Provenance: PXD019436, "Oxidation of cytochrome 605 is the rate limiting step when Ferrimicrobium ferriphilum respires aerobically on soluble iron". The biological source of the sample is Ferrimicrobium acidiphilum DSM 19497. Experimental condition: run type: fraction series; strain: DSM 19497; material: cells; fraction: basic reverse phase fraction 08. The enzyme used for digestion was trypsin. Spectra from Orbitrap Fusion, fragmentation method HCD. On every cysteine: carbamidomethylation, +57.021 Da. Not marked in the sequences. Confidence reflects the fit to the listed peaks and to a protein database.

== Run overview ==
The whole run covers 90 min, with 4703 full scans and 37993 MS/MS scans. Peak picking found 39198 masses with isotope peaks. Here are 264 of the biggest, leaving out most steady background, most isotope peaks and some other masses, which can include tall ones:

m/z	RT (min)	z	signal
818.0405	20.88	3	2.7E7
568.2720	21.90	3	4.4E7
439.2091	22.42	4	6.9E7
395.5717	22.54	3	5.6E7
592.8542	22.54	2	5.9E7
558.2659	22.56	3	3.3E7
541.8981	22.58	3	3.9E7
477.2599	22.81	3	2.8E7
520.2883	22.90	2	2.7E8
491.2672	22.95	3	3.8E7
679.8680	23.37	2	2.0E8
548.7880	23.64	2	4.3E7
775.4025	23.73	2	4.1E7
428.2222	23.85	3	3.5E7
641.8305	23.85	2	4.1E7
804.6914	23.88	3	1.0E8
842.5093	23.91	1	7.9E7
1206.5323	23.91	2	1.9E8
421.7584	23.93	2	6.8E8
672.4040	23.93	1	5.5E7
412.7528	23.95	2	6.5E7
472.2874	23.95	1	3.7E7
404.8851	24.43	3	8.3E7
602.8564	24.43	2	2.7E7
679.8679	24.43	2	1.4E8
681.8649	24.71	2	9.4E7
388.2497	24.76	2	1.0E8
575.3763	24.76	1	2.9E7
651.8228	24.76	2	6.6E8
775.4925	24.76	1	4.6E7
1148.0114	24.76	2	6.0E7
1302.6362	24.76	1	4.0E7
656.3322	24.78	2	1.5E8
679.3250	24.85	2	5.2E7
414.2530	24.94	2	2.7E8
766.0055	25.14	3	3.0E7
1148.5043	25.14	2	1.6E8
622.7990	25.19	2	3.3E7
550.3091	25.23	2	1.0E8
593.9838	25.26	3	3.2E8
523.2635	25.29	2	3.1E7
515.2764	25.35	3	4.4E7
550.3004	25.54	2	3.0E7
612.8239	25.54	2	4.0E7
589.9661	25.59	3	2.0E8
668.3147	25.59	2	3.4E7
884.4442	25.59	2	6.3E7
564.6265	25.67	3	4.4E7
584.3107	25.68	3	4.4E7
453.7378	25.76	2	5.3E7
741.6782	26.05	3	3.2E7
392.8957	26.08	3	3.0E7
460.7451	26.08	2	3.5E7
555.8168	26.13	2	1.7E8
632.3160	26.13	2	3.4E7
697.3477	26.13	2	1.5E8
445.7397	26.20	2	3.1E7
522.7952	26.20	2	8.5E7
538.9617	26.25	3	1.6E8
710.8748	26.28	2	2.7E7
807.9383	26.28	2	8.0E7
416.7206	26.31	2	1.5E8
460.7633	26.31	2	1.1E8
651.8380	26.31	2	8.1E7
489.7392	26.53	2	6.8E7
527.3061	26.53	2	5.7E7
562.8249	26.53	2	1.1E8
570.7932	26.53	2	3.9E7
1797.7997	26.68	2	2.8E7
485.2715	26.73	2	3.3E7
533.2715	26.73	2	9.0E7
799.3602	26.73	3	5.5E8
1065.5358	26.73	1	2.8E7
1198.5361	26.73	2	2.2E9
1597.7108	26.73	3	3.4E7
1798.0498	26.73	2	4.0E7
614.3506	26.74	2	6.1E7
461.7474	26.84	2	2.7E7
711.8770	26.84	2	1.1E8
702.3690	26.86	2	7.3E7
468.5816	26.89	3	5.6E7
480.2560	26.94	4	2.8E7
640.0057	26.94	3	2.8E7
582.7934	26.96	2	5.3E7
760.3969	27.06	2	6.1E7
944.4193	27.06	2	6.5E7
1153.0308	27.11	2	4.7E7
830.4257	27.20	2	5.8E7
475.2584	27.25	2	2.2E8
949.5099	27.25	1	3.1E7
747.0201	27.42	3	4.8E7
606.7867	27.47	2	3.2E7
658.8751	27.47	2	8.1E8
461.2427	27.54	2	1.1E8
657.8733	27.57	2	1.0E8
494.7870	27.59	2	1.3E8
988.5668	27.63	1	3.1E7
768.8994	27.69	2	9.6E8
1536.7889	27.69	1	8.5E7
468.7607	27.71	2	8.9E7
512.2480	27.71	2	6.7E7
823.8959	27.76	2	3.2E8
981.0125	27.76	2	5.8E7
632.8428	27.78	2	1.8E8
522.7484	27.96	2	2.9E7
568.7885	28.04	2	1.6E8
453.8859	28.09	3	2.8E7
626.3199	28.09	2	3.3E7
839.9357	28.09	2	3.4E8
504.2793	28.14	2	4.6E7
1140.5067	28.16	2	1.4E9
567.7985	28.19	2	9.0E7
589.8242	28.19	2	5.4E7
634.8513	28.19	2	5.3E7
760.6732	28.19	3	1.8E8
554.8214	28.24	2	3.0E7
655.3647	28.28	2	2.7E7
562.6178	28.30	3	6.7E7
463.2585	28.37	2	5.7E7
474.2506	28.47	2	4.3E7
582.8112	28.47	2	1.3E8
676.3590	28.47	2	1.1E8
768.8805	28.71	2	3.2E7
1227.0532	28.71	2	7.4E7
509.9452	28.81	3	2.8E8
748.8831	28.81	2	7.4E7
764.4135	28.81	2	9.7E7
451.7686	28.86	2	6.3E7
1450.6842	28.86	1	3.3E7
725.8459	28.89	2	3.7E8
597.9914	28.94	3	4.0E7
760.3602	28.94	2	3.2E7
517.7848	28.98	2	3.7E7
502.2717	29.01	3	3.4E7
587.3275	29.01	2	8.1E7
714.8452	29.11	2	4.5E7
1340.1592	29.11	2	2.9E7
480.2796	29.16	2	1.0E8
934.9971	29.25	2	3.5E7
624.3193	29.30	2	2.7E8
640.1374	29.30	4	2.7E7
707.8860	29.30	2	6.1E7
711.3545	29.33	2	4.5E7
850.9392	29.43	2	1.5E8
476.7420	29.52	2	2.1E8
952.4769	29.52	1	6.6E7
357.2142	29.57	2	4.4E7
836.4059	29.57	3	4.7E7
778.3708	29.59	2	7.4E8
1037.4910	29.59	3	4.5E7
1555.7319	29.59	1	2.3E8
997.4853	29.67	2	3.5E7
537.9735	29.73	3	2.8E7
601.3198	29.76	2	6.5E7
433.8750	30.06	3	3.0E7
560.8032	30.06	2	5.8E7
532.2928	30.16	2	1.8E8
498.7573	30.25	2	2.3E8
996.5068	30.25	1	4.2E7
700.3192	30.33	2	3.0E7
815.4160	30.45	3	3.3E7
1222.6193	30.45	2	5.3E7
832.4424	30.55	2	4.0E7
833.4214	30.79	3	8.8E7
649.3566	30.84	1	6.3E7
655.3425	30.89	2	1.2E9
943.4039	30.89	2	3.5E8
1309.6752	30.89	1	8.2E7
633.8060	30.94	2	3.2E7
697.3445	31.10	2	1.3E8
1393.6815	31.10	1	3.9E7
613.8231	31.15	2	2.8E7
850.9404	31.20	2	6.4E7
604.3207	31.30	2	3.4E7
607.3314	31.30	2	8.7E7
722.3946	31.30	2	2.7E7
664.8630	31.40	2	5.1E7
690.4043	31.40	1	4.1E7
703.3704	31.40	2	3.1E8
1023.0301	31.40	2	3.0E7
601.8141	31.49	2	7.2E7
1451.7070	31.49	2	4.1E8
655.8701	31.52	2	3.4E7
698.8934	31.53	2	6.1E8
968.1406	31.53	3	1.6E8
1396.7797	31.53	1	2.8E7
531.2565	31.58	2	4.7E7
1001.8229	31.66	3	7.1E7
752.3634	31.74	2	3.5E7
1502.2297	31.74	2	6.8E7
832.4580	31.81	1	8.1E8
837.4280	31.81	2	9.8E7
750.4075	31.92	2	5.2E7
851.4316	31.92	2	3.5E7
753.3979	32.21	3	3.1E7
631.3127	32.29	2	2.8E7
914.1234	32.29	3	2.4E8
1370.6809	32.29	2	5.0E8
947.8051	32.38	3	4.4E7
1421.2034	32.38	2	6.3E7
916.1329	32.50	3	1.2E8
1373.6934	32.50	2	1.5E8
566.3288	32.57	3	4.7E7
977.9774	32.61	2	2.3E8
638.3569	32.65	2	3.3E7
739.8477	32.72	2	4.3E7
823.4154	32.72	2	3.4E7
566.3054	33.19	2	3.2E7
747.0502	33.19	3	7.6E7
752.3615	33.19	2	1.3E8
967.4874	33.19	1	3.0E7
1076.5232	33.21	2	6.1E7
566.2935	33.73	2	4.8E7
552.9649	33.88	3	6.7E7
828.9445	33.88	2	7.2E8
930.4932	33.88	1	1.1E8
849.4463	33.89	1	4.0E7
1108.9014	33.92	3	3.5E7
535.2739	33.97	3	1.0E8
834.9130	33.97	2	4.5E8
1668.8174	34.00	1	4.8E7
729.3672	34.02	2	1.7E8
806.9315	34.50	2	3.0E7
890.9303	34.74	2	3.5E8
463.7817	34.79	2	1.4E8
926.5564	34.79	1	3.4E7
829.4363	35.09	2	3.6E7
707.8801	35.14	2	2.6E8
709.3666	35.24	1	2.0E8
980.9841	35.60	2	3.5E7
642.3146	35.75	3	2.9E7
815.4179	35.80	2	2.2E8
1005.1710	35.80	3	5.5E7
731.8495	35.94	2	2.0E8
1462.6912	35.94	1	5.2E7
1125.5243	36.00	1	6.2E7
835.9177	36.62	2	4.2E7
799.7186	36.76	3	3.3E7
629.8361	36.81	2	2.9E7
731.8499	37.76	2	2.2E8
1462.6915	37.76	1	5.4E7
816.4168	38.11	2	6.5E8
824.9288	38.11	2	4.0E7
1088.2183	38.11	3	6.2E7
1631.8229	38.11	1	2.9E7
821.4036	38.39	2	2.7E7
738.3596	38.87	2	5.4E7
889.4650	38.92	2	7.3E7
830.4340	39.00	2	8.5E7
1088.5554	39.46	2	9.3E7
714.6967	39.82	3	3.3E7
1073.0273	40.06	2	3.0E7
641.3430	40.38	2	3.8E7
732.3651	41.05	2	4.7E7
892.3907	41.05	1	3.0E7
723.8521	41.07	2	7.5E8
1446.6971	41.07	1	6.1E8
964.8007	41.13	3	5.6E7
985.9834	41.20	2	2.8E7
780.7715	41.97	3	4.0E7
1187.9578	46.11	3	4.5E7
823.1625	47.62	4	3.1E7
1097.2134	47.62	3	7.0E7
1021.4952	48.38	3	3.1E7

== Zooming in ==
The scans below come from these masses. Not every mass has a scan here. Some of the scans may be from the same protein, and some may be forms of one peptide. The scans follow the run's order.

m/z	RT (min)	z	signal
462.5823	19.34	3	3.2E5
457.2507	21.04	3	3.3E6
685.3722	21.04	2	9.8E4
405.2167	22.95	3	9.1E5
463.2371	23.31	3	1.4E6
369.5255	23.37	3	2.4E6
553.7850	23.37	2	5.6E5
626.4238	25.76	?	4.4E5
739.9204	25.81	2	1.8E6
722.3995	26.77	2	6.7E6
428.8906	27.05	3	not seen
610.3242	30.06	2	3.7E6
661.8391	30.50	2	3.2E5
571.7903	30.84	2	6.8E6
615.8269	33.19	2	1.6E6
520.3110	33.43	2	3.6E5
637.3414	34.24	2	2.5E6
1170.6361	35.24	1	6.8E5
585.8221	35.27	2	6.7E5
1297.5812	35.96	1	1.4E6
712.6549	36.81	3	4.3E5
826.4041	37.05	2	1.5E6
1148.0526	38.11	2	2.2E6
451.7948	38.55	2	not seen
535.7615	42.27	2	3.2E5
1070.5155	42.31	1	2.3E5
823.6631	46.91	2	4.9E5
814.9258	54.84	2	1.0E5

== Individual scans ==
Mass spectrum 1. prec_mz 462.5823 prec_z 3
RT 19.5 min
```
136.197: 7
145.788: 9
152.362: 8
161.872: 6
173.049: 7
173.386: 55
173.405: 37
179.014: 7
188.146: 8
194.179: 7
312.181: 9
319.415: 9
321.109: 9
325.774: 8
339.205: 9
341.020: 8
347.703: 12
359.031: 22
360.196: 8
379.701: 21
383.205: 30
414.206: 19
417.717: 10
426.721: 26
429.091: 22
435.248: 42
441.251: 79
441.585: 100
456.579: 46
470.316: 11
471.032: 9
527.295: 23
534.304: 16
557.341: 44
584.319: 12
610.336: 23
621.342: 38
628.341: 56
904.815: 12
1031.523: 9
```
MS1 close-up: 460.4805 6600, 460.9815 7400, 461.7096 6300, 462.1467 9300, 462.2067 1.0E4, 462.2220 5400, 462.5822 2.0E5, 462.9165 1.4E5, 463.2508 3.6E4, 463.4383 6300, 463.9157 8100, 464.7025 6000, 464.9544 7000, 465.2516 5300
Potential peptides:
- RGEAITHSIVM[Oxidation]R | strong, 90%
Peak assignments:
347.703 y6-CH4SO++
360.196 int(IVM[Oxidation])
379.701 y6++
383.205 b7++
414.206 b4
417.717 b8-H2O++
426.721 b8++
441.251 precursor-CH4SO+++
441.585 precursor-CH4SO+++ isotope
456.579 precursor-H2O+++
527.295 b5
534.304 y4
557.341 y5-CH4SO
610.336 b6-H2O
621.342 y5
628.341 b6

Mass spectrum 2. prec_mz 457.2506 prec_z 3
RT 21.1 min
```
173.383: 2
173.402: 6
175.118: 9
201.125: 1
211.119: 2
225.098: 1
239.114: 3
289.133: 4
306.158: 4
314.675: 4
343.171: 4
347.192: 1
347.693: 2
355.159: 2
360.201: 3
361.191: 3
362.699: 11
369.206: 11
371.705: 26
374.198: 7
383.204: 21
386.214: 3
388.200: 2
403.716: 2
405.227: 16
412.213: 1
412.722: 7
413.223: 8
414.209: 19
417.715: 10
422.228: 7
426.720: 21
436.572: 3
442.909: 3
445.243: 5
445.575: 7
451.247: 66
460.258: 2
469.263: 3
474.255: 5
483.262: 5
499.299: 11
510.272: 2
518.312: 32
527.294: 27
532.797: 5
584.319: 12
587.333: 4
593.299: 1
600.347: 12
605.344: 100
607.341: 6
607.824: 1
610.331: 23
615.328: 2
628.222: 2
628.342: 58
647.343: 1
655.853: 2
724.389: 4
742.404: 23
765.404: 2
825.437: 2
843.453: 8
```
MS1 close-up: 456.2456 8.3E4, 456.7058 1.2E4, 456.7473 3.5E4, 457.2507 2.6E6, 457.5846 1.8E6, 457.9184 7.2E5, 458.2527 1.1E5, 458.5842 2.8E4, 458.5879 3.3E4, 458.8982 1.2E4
Relative to scan 1, this peptide measures about 16.00 Da lighter. Shared peaks include scan 1's b4, b5, b6, b7++ and b8++. Shifted by that mass, divided by the ion's charge: that scan's y4 to 518.312, y5 to 605.344, y6++ to 371.705.
Potential peptides:
- RGEAITHSIVMR | very strong, 99%
Peak assignments:
175.118 y1
201.125 int(SI)
211.119 int(TH-CO)
225.098 int(HS)
239.114 int(TH)
289.133 y2-NH3
306.158 y2
314.675 b6++
343.171 b3
362.699 y6-H2O++
371.705 y6++
374.198 b7-H2O++
383.204 b7++
386.214 a4
388.200 y3-NH3
405.227 y3
413.223 y7-H2O++
414.209 b4
417.715 b8-H2O++
422.228 y7++
426.720 b8++
451.247 precursor-H2O+++
474.255 b9-H2O++
483.262 b9++
499.299 a5
510.272 b5-NH3
518.312 y4
527.294 b5
532.797 b10++
587.333 y5-H2O
600.347 a6
605.344 y5
610.331 b6-H2O
628.342 b6
724.389 y6-H2O
742.404 y6
765.404 b7
825.437 y7-H2O
843.453 y7

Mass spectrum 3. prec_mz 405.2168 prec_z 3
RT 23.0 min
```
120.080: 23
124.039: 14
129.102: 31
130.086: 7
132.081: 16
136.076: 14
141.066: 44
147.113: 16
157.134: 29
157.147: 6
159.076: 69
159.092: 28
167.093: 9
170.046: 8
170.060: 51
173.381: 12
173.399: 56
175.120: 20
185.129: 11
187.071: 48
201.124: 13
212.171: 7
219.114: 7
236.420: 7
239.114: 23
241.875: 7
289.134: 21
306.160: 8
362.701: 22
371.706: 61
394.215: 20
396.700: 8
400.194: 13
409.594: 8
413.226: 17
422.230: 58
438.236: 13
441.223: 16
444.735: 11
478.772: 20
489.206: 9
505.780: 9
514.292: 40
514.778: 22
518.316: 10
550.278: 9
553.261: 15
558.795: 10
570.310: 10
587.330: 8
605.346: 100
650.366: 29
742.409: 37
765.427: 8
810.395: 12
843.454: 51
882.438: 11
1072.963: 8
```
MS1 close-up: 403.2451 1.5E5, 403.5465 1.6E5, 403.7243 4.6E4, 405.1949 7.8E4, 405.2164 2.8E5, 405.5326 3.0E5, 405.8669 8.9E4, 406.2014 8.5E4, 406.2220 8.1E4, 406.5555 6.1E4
Relative to scan 2, the neutral mass is about 156.10 Da lighter. Recurring here: that scan's y1, y2, y4, y5, y6, y6++, y7 and y7++. Moved by the same mass: scan 2's b3 to 187.071 (b2 here).
Potential peptides:
- GEAITHSIVMR | very strong, 99%
Peak assignments:
157.134 int(AI-CO)
159.076 a2
175.120 y1
185.129 int(AI)
187.071 b2
201.124 int(SI)
239.114 int(TH)
289.134 y2-NH3
306.160 y2
362.701 y6-H2O++
371.706 y6++
413.226 y7-H2O++
422.230 y7++
478.772 y8++
505.780 y9-NH3++
514.292 y9++
518.316 y4
587.330 y5-H2O
605.346 y5
742.409 y6
843.454 y7

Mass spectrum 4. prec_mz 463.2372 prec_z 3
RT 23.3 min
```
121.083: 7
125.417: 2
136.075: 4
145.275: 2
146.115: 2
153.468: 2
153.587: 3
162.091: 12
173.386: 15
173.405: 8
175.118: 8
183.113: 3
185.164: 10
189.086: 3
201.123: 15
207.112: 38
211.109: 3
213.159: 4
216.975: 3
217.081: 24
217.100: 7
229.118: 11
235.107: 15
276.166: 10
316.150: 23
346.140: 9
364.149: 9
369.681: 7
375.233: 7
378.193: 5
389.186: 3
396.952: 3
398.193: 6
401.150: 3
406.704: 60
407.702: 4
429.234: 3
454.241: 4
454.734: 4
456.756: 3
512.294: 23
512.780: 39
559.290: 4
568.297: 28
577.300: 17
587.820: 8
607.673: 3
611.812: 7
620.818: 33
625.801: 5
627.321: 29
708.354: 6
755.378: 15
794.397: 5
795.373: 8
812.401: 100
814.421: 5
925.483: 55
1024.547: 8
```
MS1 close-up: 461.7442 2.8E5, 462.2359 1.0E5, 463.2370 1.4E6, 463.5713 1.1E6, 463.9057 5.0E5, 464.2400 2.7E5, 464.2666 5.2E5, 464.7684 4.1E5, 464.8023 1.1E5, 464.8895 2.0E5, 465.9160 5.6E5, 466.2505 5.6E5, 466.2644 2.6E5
Potential peptides:
- FSEVLGQDHVTR | very strong, 99%
Peak assignments:
175.118 y1
183.113 int(VT-H2O)
185.164 int(VL-CO)
189.086 int(SE-CO)
201.123 int(VT)
207.112 a2
211.109 int(EV-H2O)
213.159 int(VL)
217.081 int(SE)
229.118 int(EV)
235.107 b2
276.166 y2
316.150 int(SEV)
346.140 b3-H2O
364.149 b3
369.681 y6-NH3++
375.233 y3
378.193 y6++
398.193 y7-NH3++
406.704 y7++
429.234 int(SEVL)
454.241 y8-H2O++
454.734 y8-NH3++
512.294 y4
512.780 y9++
568.297 y10-H2O++
577.300 y10++
611.812 y11-H2O++
620.818 y11++
627.321 y5
755.378 y6
795.373 y7-NH3
812.401 y7
925.483 y8
1024.547 y9

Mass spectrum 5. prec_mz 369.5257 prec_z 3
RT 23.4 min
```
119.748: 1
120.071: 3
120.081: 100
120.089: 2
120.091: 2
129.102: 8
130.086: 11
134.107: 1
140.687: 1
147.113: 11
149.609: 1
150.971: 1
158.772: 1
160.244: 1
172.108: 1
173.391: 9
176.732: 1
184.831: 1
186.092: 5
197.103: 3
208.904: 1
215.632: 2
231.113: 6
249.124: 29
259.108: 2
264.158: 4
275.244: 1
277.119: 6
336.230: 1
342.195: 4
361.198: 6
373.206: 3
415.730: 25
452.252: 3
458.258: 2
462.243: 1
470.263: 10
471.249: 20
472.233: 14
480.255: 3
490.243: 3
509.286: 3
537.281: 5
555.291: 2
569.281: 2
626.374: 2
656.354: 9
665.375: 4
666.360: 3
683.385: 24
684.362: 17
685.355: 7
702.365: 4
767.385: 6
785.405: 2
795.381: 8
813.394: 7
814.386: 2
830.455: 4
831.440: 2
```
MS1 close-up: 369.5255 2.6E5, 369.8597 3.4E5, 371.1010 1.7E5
Potential peptides:
- FEFGRPPEK | very strong, 99%
Peak assignments:
120.081 imm(F)
129.102 y1-H2O
130.086 y1-NH3
147.113 y1
249.124 a2
259.108 b2-H2O
277.119 b2
342.195 y6++
361.198 int(FGR)
373.206 y3
415.730 y7++
452.252 y4-H2O
470.263 y4
471.249 y8-H2O++
480.255 y8++
490.243 int(EFGR)
626.374 y5
665.375 y6-H2O
666.360 y6-NH3
683.385 y6
813.394 b7-H2O
814.386 b7-NH3
830.455 y7

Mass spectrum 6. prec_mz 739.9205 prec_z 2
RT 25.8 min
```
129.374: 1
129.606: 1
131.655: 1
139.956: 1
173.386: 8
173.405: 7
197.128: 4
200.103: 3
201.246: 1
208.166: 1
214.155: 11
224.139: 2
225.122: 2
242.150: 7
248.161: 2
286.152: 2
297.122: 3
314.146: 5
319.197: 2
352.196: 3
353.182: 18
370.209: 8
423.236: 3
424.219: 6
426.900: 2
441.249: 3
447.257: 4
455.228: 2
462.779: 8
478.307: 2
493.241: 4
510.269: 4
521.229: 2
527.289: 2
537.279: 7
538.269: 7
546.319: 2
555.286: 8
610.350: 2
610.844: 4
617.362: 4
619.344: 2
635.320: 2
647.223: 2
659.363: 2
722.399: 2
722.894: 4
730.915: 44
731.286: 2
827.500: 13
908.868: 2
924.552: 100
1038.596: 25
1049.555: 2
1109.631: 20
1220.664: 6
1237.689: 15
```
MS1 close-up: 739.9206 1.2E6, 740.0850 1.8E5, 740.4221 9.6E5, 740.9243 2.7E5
Potential peptides:
- QIQANPPLAVQATK | very strong, 99%
Peak assignments:
200.103 int(QA)
214.155 a2
224.139 b2-H2O
225.122 b2-NH3
242.150 b2
248.161 y2
314.146 int(QAN)
319.197 y3
352.196 b3-H2O
353.182 b3-NH3
370.209 b3
423.236 b4-H2O
424.219 b4-NH3
441.249 b4
447.257 y4
462.779 y9++
537.279 b5-H2O
546.319 y5
555.286 b5
610.350 y12-H2O++
617.362 y6
619.344 y12++
635.320 b6-NH3
730.915 precursor-H2O++
827.500 y8
924.552 y9
1038.596 y10
1109.631 y11
1220.664 y12-NH3
1237.689 y12

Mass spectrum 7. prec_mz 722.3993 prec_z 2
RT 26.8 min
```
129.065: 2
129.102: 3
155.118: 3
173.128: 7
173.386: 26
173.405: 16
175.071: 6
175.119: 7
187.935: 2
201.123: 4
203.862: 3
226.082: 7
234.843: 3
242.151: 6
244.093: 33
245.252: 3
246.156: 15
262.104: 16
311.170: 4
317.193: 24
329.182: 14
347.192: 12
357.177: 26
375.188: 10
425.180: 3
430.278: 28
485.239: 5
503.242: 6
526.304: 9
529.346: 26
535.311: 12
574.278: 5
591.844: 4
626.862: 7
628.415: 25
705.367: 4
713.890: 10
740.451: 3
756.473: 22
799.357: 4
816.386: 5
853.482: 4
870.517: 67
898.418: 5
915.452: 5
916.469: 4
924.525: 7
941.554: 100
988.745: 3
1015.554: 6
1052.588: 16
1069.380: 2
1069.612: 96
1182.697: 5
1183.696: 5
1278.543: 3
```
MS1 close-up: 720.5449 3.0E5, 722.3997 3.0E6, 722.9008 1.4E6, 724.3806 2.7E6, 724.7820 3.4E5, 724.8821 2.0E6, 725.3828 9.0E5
Potential peptides:
- SSSIQANQVVLAAR | very strong, 99%
Peak assignments:
173.128 int(SI-CO)
175.071 b2
175.119 y1
201.123 int(SI)
242.151 int(IQ)
244.093 b3-H2O
246.156 y2
262.104 b3
311.170 int(SIQ-H2O)
317.193 y3
329.182 int(SIQ)
347.192 a4
357.177 b4-H2O
375.188 b4
430.278 y4
485.239 b5-H2O
503.242 b5
529.346 y5
535.311 y10++
574.278 b6
628.415 y6
713.890 precursor-NH3++
756.473 y7
799.357 b8-NH3
816.386 b8
853.482 y8-NH3
870.517 y8
898.418 b9-NH3
915.452 b9
924.525 y9-NH3
941.554 y9
1052.588 y10-NH3
1069.612 y10
1182.697 y11
1183.696 y11 isotope

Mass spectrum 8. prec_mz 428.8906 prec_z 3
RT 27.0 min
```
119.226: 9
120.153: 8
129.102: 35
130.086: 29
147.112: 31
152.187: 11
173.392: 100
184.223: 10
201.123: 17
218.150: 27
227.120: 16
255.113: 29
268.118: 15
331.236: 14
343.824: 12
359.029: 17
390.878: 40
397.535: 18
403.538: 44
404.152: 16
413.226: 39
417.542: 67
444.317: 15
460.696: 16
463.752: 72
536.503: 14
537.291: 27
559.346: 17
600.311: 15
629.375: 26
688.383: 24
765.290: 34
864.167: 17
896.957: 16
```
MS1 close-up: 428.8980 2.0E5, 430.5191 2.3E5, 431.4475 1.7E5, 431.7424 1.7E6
Potential peptides:
- NPFTHQ[Deamidated]DLLAK | very strong, 99%
Peak assignments:
129.102 y1-H2O
130.086 y1-NH3
147.112 y1
201.123 y2-NH3
218.150 y2
331.236 y3
390.878 y10+++
413.226 y7++
444.317 y4
463.752 y8++
537.291 y9++
559.346 y5
688.383 y6

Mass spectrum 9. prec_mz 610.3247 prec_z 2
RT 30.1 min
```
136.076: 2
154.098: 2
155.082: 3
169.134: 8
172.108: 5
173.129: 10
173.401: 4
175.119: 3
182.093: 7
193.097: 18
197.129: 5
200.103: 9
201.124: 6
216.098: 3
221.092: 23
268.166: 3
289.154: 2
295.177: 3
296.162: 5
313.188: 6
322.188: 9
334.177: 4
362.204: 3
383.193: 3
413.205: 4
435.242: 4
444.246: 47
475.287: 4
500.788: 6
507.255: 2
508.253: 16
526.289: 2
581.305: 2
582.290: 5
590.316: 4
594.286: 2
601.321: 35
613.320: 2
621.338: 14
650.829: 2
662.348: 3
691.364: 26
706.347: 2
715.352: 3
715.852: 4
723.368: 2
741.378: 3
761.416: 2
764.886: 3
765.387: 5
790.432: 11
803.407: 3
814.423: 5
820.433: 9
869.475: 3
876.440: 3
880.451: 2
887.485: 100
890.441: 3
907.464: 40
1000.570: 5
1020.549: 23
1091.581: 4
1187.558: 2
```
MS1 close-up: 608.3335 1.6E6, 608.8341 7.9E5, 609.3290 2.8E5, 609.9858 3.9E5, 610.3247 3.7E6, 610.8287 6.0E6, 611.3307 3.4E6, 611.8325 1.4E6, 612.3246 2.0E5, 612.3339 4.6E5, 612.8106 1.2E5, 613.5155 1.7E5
Potential peptides:
- QAISQAIGEFR | very strong, 99%
Peak assignments:
172.108 a2
175.119 y1
182.093 b2-H2O
200.103 b2
295.177 b3-H2O
296.162 b3-NH3
313.188 b3
322.188 y2
383.193 b4-NH3
508.253 y4
581.305 b6-H2O
582.290 b6-NH3
601.321 precursor-H2O++
621.338 y5
803.407 y7-NH3
820.433 y7
880.451 b9-H2O
890.441 y8-NH3
907.464 y8
1020.549 y9
1091.581 y10

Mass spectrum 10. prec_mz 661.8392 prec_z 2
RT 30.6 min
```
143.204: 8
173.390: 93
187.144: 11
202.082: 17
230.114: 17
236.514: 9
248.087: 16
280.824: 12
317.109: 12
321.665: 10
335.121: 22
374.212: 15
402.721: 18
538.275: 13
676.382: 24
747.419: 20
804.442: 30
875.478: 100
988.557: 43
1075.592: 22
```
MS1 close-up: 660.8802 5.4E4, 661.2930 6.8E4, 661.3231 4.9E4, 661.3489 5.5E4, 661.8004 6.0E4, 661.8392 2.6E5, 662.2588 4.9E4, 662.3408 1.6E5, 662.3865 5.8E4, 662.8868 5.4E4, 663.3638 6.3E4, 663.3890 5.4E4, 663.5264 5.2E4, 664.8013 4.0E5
Potential peptides:
- HGPSLAIAGAISND | strong, 90%
Peak assignments:
202.082 int(SN)
248.087 y2
317.109 y3-H2O
335.121 y3
374.212 b8++
402.721 b9++
676.382 b7
747.419 b8
804.442 b9
875.478 b10
988.557 b11
1075.592 b12

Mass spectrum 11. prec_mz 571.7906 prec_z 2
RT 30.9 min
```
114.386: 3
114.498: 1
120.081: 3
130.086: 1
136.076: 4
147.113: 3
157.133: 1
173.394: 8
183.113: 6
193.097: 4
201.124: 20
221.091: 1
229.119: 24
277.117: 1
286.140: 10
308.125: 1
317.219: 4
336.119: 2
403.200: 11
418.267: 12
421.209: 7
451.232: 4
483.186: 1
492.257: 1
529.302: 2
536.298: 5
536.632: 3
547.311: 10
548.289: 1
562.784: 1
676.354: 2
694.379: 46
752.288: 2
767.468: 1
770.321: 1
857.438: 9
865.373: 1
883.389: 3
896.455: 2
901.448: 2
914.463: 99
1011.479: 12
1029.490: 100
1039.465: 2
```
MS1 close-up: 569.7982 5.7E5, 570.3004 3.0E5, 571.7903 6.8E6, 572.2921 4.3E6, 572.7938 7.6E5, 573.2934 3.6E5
Potential peptides:
- IDGYFETGLK | very strong, 99%
Peak assignments:
120.081 imm(F)
130.086 y1-NH3
136.076 imm(Y)
147.113 y1
193.097 int(GY-CO)
201.124 a2
221.091 int(GY)
229.119 b2
277.117 int(FE)
286.140 b3
317.219 y3
336.119 int(DGY)
418.267 y4
483.186 int(DGYF)
529.302 y5-H2O
547.311 y5
562.784 precursor-H2O++
694.379 y6
857.438 y7
865.373 b8-H2O
883.389 b8
896.455 y8-H2O
914.463 y8
1011.479 y9-H2O
1029.490 y9

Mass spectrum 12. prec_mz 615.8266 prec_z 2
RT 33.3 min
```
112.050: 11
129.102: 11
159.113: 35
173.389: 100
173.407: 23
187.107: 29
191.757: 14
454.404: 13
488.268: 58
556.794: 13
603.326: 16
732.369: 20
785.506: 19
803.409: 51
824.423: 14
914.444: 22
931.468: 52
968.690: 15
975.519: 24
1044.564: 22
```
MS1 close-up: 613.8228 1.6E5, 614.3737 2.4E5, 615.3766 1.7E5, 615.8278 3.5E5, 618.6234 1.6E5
Potential peptides:
- SVIQAEWLER | very strong, 99%
Peak assignments:
159.113 a2
187.107 b2
603.326 y4
732.369 y5
803.409 y6
914.444 y7-NH3
931.468 y7

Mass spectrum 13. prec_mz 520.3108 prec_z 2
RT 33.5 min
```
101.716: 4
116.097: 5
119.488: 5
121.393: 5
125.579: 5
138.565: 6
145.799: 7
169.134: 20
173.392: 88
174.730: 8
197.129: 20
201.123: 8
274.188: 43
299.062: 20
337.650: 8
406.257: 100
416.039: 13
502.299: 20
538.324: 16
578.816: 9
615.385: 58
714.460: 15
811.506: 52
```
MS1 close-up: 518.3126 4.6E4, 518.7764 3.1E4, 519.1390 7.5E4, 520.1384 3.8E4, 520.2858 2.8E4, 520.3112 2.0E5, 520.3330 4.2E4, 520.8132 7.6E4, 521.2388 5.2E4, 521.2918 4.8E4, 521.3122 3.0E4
Potential peptides:
- IDPVILDVR | very strong, 99%
Peak assignments:
169.134 int(PV-CO)
197.129 int(PV)
201.123 a2
274.188 y2
406.257 y7++
502.299 y4
538.324 b5
615.385 y5
714.460 y6
811.506 y7

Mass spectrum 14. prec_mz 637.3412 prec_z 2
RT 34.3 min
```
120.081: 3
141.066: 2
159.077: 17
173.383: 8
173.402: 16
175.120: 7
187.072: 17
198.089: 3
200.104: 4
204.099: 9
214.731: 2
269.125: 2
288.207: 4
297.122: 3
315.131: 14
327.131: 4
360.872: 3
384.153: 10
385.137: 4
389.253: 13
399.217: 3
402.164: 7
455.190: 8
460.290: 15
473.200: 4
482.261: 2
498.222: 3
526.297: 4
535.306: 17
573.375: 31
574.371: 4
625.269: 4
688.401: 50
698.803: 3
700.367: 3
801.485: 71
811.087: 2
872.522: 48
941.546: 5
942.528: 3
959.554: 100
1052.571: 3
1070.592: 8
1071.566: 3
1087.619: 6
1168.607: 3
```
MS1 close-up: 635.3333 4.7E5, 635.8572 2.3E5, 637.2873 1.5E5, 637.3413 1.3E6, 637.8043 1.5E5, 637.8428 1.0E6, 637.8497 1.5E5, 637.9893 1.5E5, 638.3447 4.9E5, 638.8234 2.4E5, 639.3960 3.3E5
Potential peptides:
- DAQSALDLATLR | very strong, 99%
Peak assignments:
159.077 a2
175.120 y1
187.072 b2
200.104 int(AQ)
288.207 y2
297.122 b3-H2O
315.131 b3
384.153 b4-H2O
385.137 b4-NH3
389.253 y3
402.164 b4
455.190 b5-H2O
460.290 y4
473.200 b5
535.306 y10-H2O++
573.375 y5
688.401 y6
801.485 y7
872.522 y8
941.546 y9-H2O
942.528 y9-NH3
959.554 y9
1070.592 y10-NH3
1087.619 y10

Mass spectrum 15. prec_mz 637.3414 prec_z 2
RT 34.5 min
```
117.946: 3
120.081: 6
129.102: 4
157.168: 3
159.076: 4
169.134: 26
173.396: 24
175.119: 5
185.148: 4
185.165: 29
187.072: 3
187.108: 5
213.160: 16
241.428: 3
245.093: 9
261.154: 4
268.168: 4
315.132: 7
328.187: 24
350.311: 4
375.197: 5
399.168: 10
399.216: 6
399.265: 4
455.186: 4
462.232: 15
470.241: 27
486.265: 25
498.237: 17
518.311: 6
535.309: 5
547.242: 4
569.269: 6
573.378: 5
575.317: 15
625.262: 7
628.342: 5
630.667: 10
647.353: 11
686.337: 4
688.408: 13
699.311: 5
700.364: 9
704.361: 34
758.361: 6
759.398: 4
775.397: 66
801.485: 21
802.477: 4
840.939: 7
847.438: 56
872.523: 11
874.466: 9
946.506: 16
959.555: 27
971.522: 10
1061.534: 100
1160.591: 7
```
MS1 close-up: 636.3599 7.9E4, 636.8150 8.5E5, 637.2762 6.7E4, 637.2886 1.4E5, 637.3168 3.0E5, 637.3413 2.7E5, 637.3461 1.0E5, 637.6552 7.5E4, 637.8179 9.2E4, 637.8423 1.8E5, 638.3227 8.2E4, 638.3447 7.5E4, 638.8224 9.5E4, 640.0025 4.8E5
The same precursor as scan 14 and at about the same time. Recurring here: that scan's b2, b3, y1, y5, y6, y7, y8 and y9.
Potential peptides:
- DAQSALDLATLR | strong, 90%
Peak assignments:
159.076 a2
175.119 y1
187.072 b2
315.132 b3
455.186 b5-H2O
535.309 y10-H2O++
573.378 y5
628.342 precursor-H2O++
688.408 y6
801.485 y7
872.523 y8
959.555 y9

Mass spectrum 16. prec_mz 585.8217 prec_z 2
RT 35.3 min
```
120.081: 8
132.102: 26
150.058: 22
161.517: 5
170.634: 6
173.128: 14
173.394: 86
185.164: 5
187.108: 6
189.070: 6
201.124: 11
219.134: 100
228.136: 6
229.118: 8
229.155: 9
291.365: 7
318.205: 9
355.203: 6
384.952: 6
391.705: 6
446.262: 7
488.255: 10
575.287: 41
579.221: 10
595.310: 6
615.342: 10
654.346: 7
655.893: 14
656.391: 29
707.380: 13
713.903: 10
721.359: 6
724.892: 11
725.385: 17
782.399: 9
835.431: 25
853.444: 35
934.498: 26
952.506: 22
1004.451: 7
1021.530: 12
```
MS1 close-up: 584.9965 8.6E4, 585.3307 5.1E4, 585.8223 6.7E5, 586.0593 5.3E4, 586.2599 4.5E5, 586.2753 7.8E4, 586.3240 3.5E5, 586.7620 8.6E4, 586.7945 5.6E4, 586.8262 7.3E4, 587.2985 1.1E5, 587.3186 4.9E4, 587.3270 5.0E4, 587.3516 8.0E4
Potential peptides:
- LATGPEGVGAVSL | strong, 90%
Peak assignments:
132.102 y1
187.108 int(VS)
201.124 y2-H2O
219.134 y2
228.136 int(VGA)
318.205 y3
446.262 y5
707.380 b8-H2O
725.385 b8
782.399 b9
835.431 b10-H2O
853.444 b10
934.498 b11-H2O
952.506 b11
1021.530 b12-H2O

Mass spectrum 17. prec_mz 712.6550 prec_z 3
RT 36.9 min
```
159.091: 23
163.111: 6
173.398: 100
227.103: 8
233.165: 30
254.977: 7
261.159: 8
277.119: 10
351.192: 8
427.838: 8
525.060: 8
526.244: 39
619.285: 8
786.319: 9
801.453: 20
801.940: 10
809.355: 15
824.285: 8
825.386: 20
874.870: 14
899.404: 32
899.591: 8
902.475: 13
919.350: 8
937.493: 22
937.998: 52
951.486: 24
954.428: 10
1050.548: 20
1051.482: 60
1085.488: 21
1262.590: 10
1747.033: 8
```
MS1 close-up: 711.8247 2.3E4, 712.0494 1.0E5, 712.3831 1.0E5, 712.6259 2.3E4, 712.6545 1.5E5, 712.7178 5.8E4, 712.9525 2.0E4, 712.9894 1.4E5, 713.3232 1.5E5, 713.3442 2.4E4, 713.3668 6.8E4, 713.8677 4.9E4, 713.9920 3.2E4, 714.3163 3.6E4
Potential peptides:
- NQYDHQLWPEMEAAFEK | strong, 90%
Peak assignments:
159.091 imm(W)
526.244 y9++
619.285 y10++
786.319 b6
825.386 y7
899.404 b7
954.428 y8
1051.482 y9
1085.488 b8

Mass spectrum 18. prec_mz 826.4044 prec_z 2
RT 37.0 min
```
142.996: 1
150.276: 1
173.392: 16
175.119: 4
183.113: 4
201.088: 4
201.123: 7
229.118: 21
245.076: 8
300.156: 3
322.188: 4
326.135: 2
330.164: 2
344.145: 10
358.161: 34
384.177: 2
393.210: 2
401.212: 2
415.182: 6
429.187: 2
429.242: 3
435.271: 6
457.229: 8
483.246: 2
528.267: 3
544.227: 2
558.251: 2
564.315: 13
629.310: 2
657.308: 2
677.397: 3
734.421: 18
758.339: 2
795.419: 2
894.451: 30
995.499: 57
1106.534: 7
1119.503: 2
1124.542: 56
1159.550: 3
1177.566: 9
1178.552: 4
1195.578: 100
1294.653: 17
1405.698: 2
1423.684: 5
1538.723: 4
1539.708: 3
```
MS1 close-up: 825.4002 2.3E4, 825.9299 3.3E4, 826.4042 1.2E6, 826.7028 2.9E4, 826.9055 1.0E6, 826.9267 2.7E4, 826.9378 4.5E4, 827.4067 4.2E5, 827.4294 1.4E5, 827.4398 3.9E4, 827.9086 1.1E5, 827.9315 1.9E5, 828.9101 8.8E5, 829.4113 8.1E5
Potential peptides:
- LDEVAETCGIELFR | very strong, 99%
Peak assignments:
175.119 y1
201.088 int(AE)
201.123 a2
229.118 b2
245.076 int(DE)
300.156 int(EVA)
322.188 y2
326.135 int(DEV-H2O)
330.164 a3
344.145 int(DEV)
358.161 b3
415.182 int(DEVA)
435.271 y3
457.229 b4
528.267 b5
564.315 y4
629.310 a6
657.308 b6
677.397 y5
734.421 y6
894.451 y7
995.499 y8
1106.534 y9-H2O
1124.542 y9
1177.566 y10-H2O
1178.552 y10-NH3
1195.578 y10
1294.653 y11
1423.684 y12
1538.723 y13

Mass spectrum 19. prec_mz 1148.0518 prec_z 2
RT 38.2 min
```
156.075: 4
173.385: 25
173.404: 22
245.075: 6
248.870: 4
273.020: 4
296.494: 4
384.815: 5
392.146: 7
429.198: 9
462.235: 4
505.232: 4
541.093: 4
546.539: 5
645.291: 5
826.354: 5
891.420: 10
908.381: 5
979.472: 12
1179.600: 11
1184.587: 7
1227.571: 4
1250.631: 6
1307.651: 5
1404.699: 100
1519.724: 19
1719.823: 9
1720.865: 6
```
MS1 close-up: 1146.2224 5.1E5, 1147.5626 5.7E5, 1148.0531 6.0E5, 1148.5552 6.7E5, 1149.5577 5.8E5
Potential peptides:
- AIDEFSLDPGASITSTSADELR | strong, 90%
Peak assignments:
245.075 int(DE)
392.146 int(DEF)
429.198 b4
505.232 int(IDEF)
645.291 b6-H2O
891.420 b8
979.472 y9
1179.600 y11
1250.631 y12
1307.651 y13
1404.699 y14
1519.724 y15
1719.823 y17

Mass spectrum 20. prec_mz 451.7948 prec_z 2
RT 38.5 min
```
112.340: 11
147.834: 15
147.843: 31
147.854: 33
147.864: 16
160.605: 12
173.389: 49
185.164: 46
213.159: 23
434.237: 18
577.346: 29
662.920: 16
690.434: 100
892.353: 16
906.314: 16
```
Potential peptides:
- LVLALFAR | strong, 90%
Peak assignments:
185.164 a2
213.159 b2
577.346 y5
690.434 y6

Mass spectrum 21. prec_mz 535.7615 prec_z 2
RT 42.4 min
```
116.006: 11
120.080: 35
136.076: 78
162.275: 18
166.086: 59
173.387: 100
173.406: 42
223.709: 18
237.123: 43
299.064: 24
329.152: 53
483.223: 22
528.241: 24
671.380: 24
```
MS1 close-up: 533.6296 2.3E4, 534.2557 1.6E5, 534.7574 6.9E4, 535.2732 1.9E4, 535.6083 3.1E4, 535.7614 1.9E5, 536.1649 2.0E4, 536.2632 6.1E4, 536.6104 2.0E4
Potential peptides:
- AGADNVLTYF | strong, 85%
Peak assignments:
120.080 imm(F)
136.076 imm(Y)
166.086 y1
329.152 y2
528.241 b6

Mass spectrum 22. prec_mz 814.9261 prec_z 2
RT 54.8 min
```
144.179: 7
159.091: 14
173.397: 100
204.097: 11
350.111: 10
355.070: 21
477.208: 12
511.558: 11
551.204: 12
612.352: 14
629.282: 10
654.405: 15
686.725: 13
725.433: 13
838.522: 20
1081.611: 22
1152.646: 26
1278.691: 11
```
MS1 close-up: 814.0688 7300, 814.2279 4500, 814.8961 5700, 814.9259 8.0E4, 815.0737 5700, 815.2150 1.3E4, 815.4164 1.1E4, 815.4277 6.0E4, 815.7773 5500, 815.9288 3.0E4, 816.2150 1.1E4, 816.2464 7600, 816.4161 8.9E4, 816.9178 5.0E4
Potential peptides:
- WIGLLAALGEGAWSAN | strong, 90%
Peak assignments:
159.091 imm(W)
204.097 y2
477.208 y4
654.405 b6
725.433 b7
838.522 b8
1081.611 b11
1152.646 b12

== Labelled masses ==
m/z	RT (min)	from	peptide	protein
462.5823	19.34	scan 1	RGEAITHSIVM[Oxidation]R	glpX
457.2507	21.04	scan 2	RGEAITHSIVMR	glpX
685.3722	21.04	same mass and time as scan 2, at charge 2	RGEAITHSIVMR	glpX
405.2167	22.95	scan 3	GEAITHSIVMR	glpX
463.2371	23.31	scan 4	FSEVLGQDHVTR	dnaX2
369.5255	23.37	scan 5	FEFGRPPEK	hsdM
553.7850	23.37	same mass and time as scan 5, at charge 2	FEFGRPPEK	hsdM
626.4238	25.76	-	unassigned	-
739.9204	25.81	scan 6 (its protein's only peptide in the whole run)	QIQANPPLAVQATK	echA81 (rests on one peptide)
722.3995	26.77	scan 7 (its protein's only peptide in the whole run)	SSSIQANQVVLAAR	murB (rests on one peptide)
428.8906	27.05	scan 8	NPFTHQ[Deamidated]DLLAK	mca4
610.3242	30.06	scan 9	QAISQAIGEFR	sigB
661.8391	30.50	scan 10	HGPSLAIAGAISND	nuoN
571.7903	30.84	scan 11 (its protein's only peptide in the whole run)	IDGYFETGLK	suhB2 (rests on one peptide)
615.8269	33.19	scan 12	SVIQAEWLER	dnaX2
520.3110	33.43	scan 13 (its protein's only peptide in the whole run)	IDPVILDVR	sseA (rests on one peptide)
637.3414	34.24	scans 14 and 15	DAQSALDLATLR	hsdM
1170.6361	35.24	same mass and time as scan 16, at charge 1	LATGPEGVGAVSL	glpX
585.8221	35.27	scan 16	LATGPEGVGAVSL	glpX
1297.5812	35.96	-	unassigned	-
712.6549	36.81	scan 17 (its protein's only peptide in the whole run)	NQYDHQLWPEMEAAFEK	fldA (rests on one peptide)
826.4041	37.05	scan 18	LDEVAETCGIELFR	sigB
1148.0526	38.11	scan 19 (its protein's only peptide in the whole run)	AIDEFSLDPGASITSTSADELR	pncB1 (rests on one peptide)
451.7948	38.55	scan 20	LVLALFAR	nuoN
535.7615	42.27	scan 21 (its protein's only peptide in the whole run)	AGADNVLTYF	hemB (rests on one peptide)
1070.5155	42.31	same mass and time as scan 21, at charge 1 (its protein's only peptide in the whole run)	AGADNVLTYF	hemB (rests on one peptide)
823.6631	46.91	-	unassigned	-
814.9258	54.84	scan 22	WIGLLAALGEGAWSAN	nuoN

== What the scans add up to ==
- Scans 1, 2, 3 and 16: 3 peptides of Fructose-1,6-bisphosphatase (glpX, A0A0D8FX58). These scans cover residues 130-142 and 292-303 of its 328 residues.
- Scans 4 and 12: 2 peptides of DNA polymerase III subunit gamma/tau (dnaX2, A0A0D8FWC9). These scans cover residues 17-28 and 536-545 of its 672 residues.
- Scans 5, 14 and 15: 2 peptides of site-specific DNA-methyltransferase (adenine-specific) (hsdM, A0A0D8FU30). These scans cover residues 282-290 and 722-733 of its 810 residues.
- Scans 9 and 18: 2 peptides of RNA polymerase sigma factor SigB (sigB, A0A0D8FSN5). These scans cover residues 247-257 and 290-303 of its 426 residues.
- Scans 10, 20 and 22: 3 peptides of NADH-quinone oxidoreductase subunit N (nuoN, A0A0D8FXH9). These scans cover residues 52-67, 75-88 and 446-453 of its 519 residues.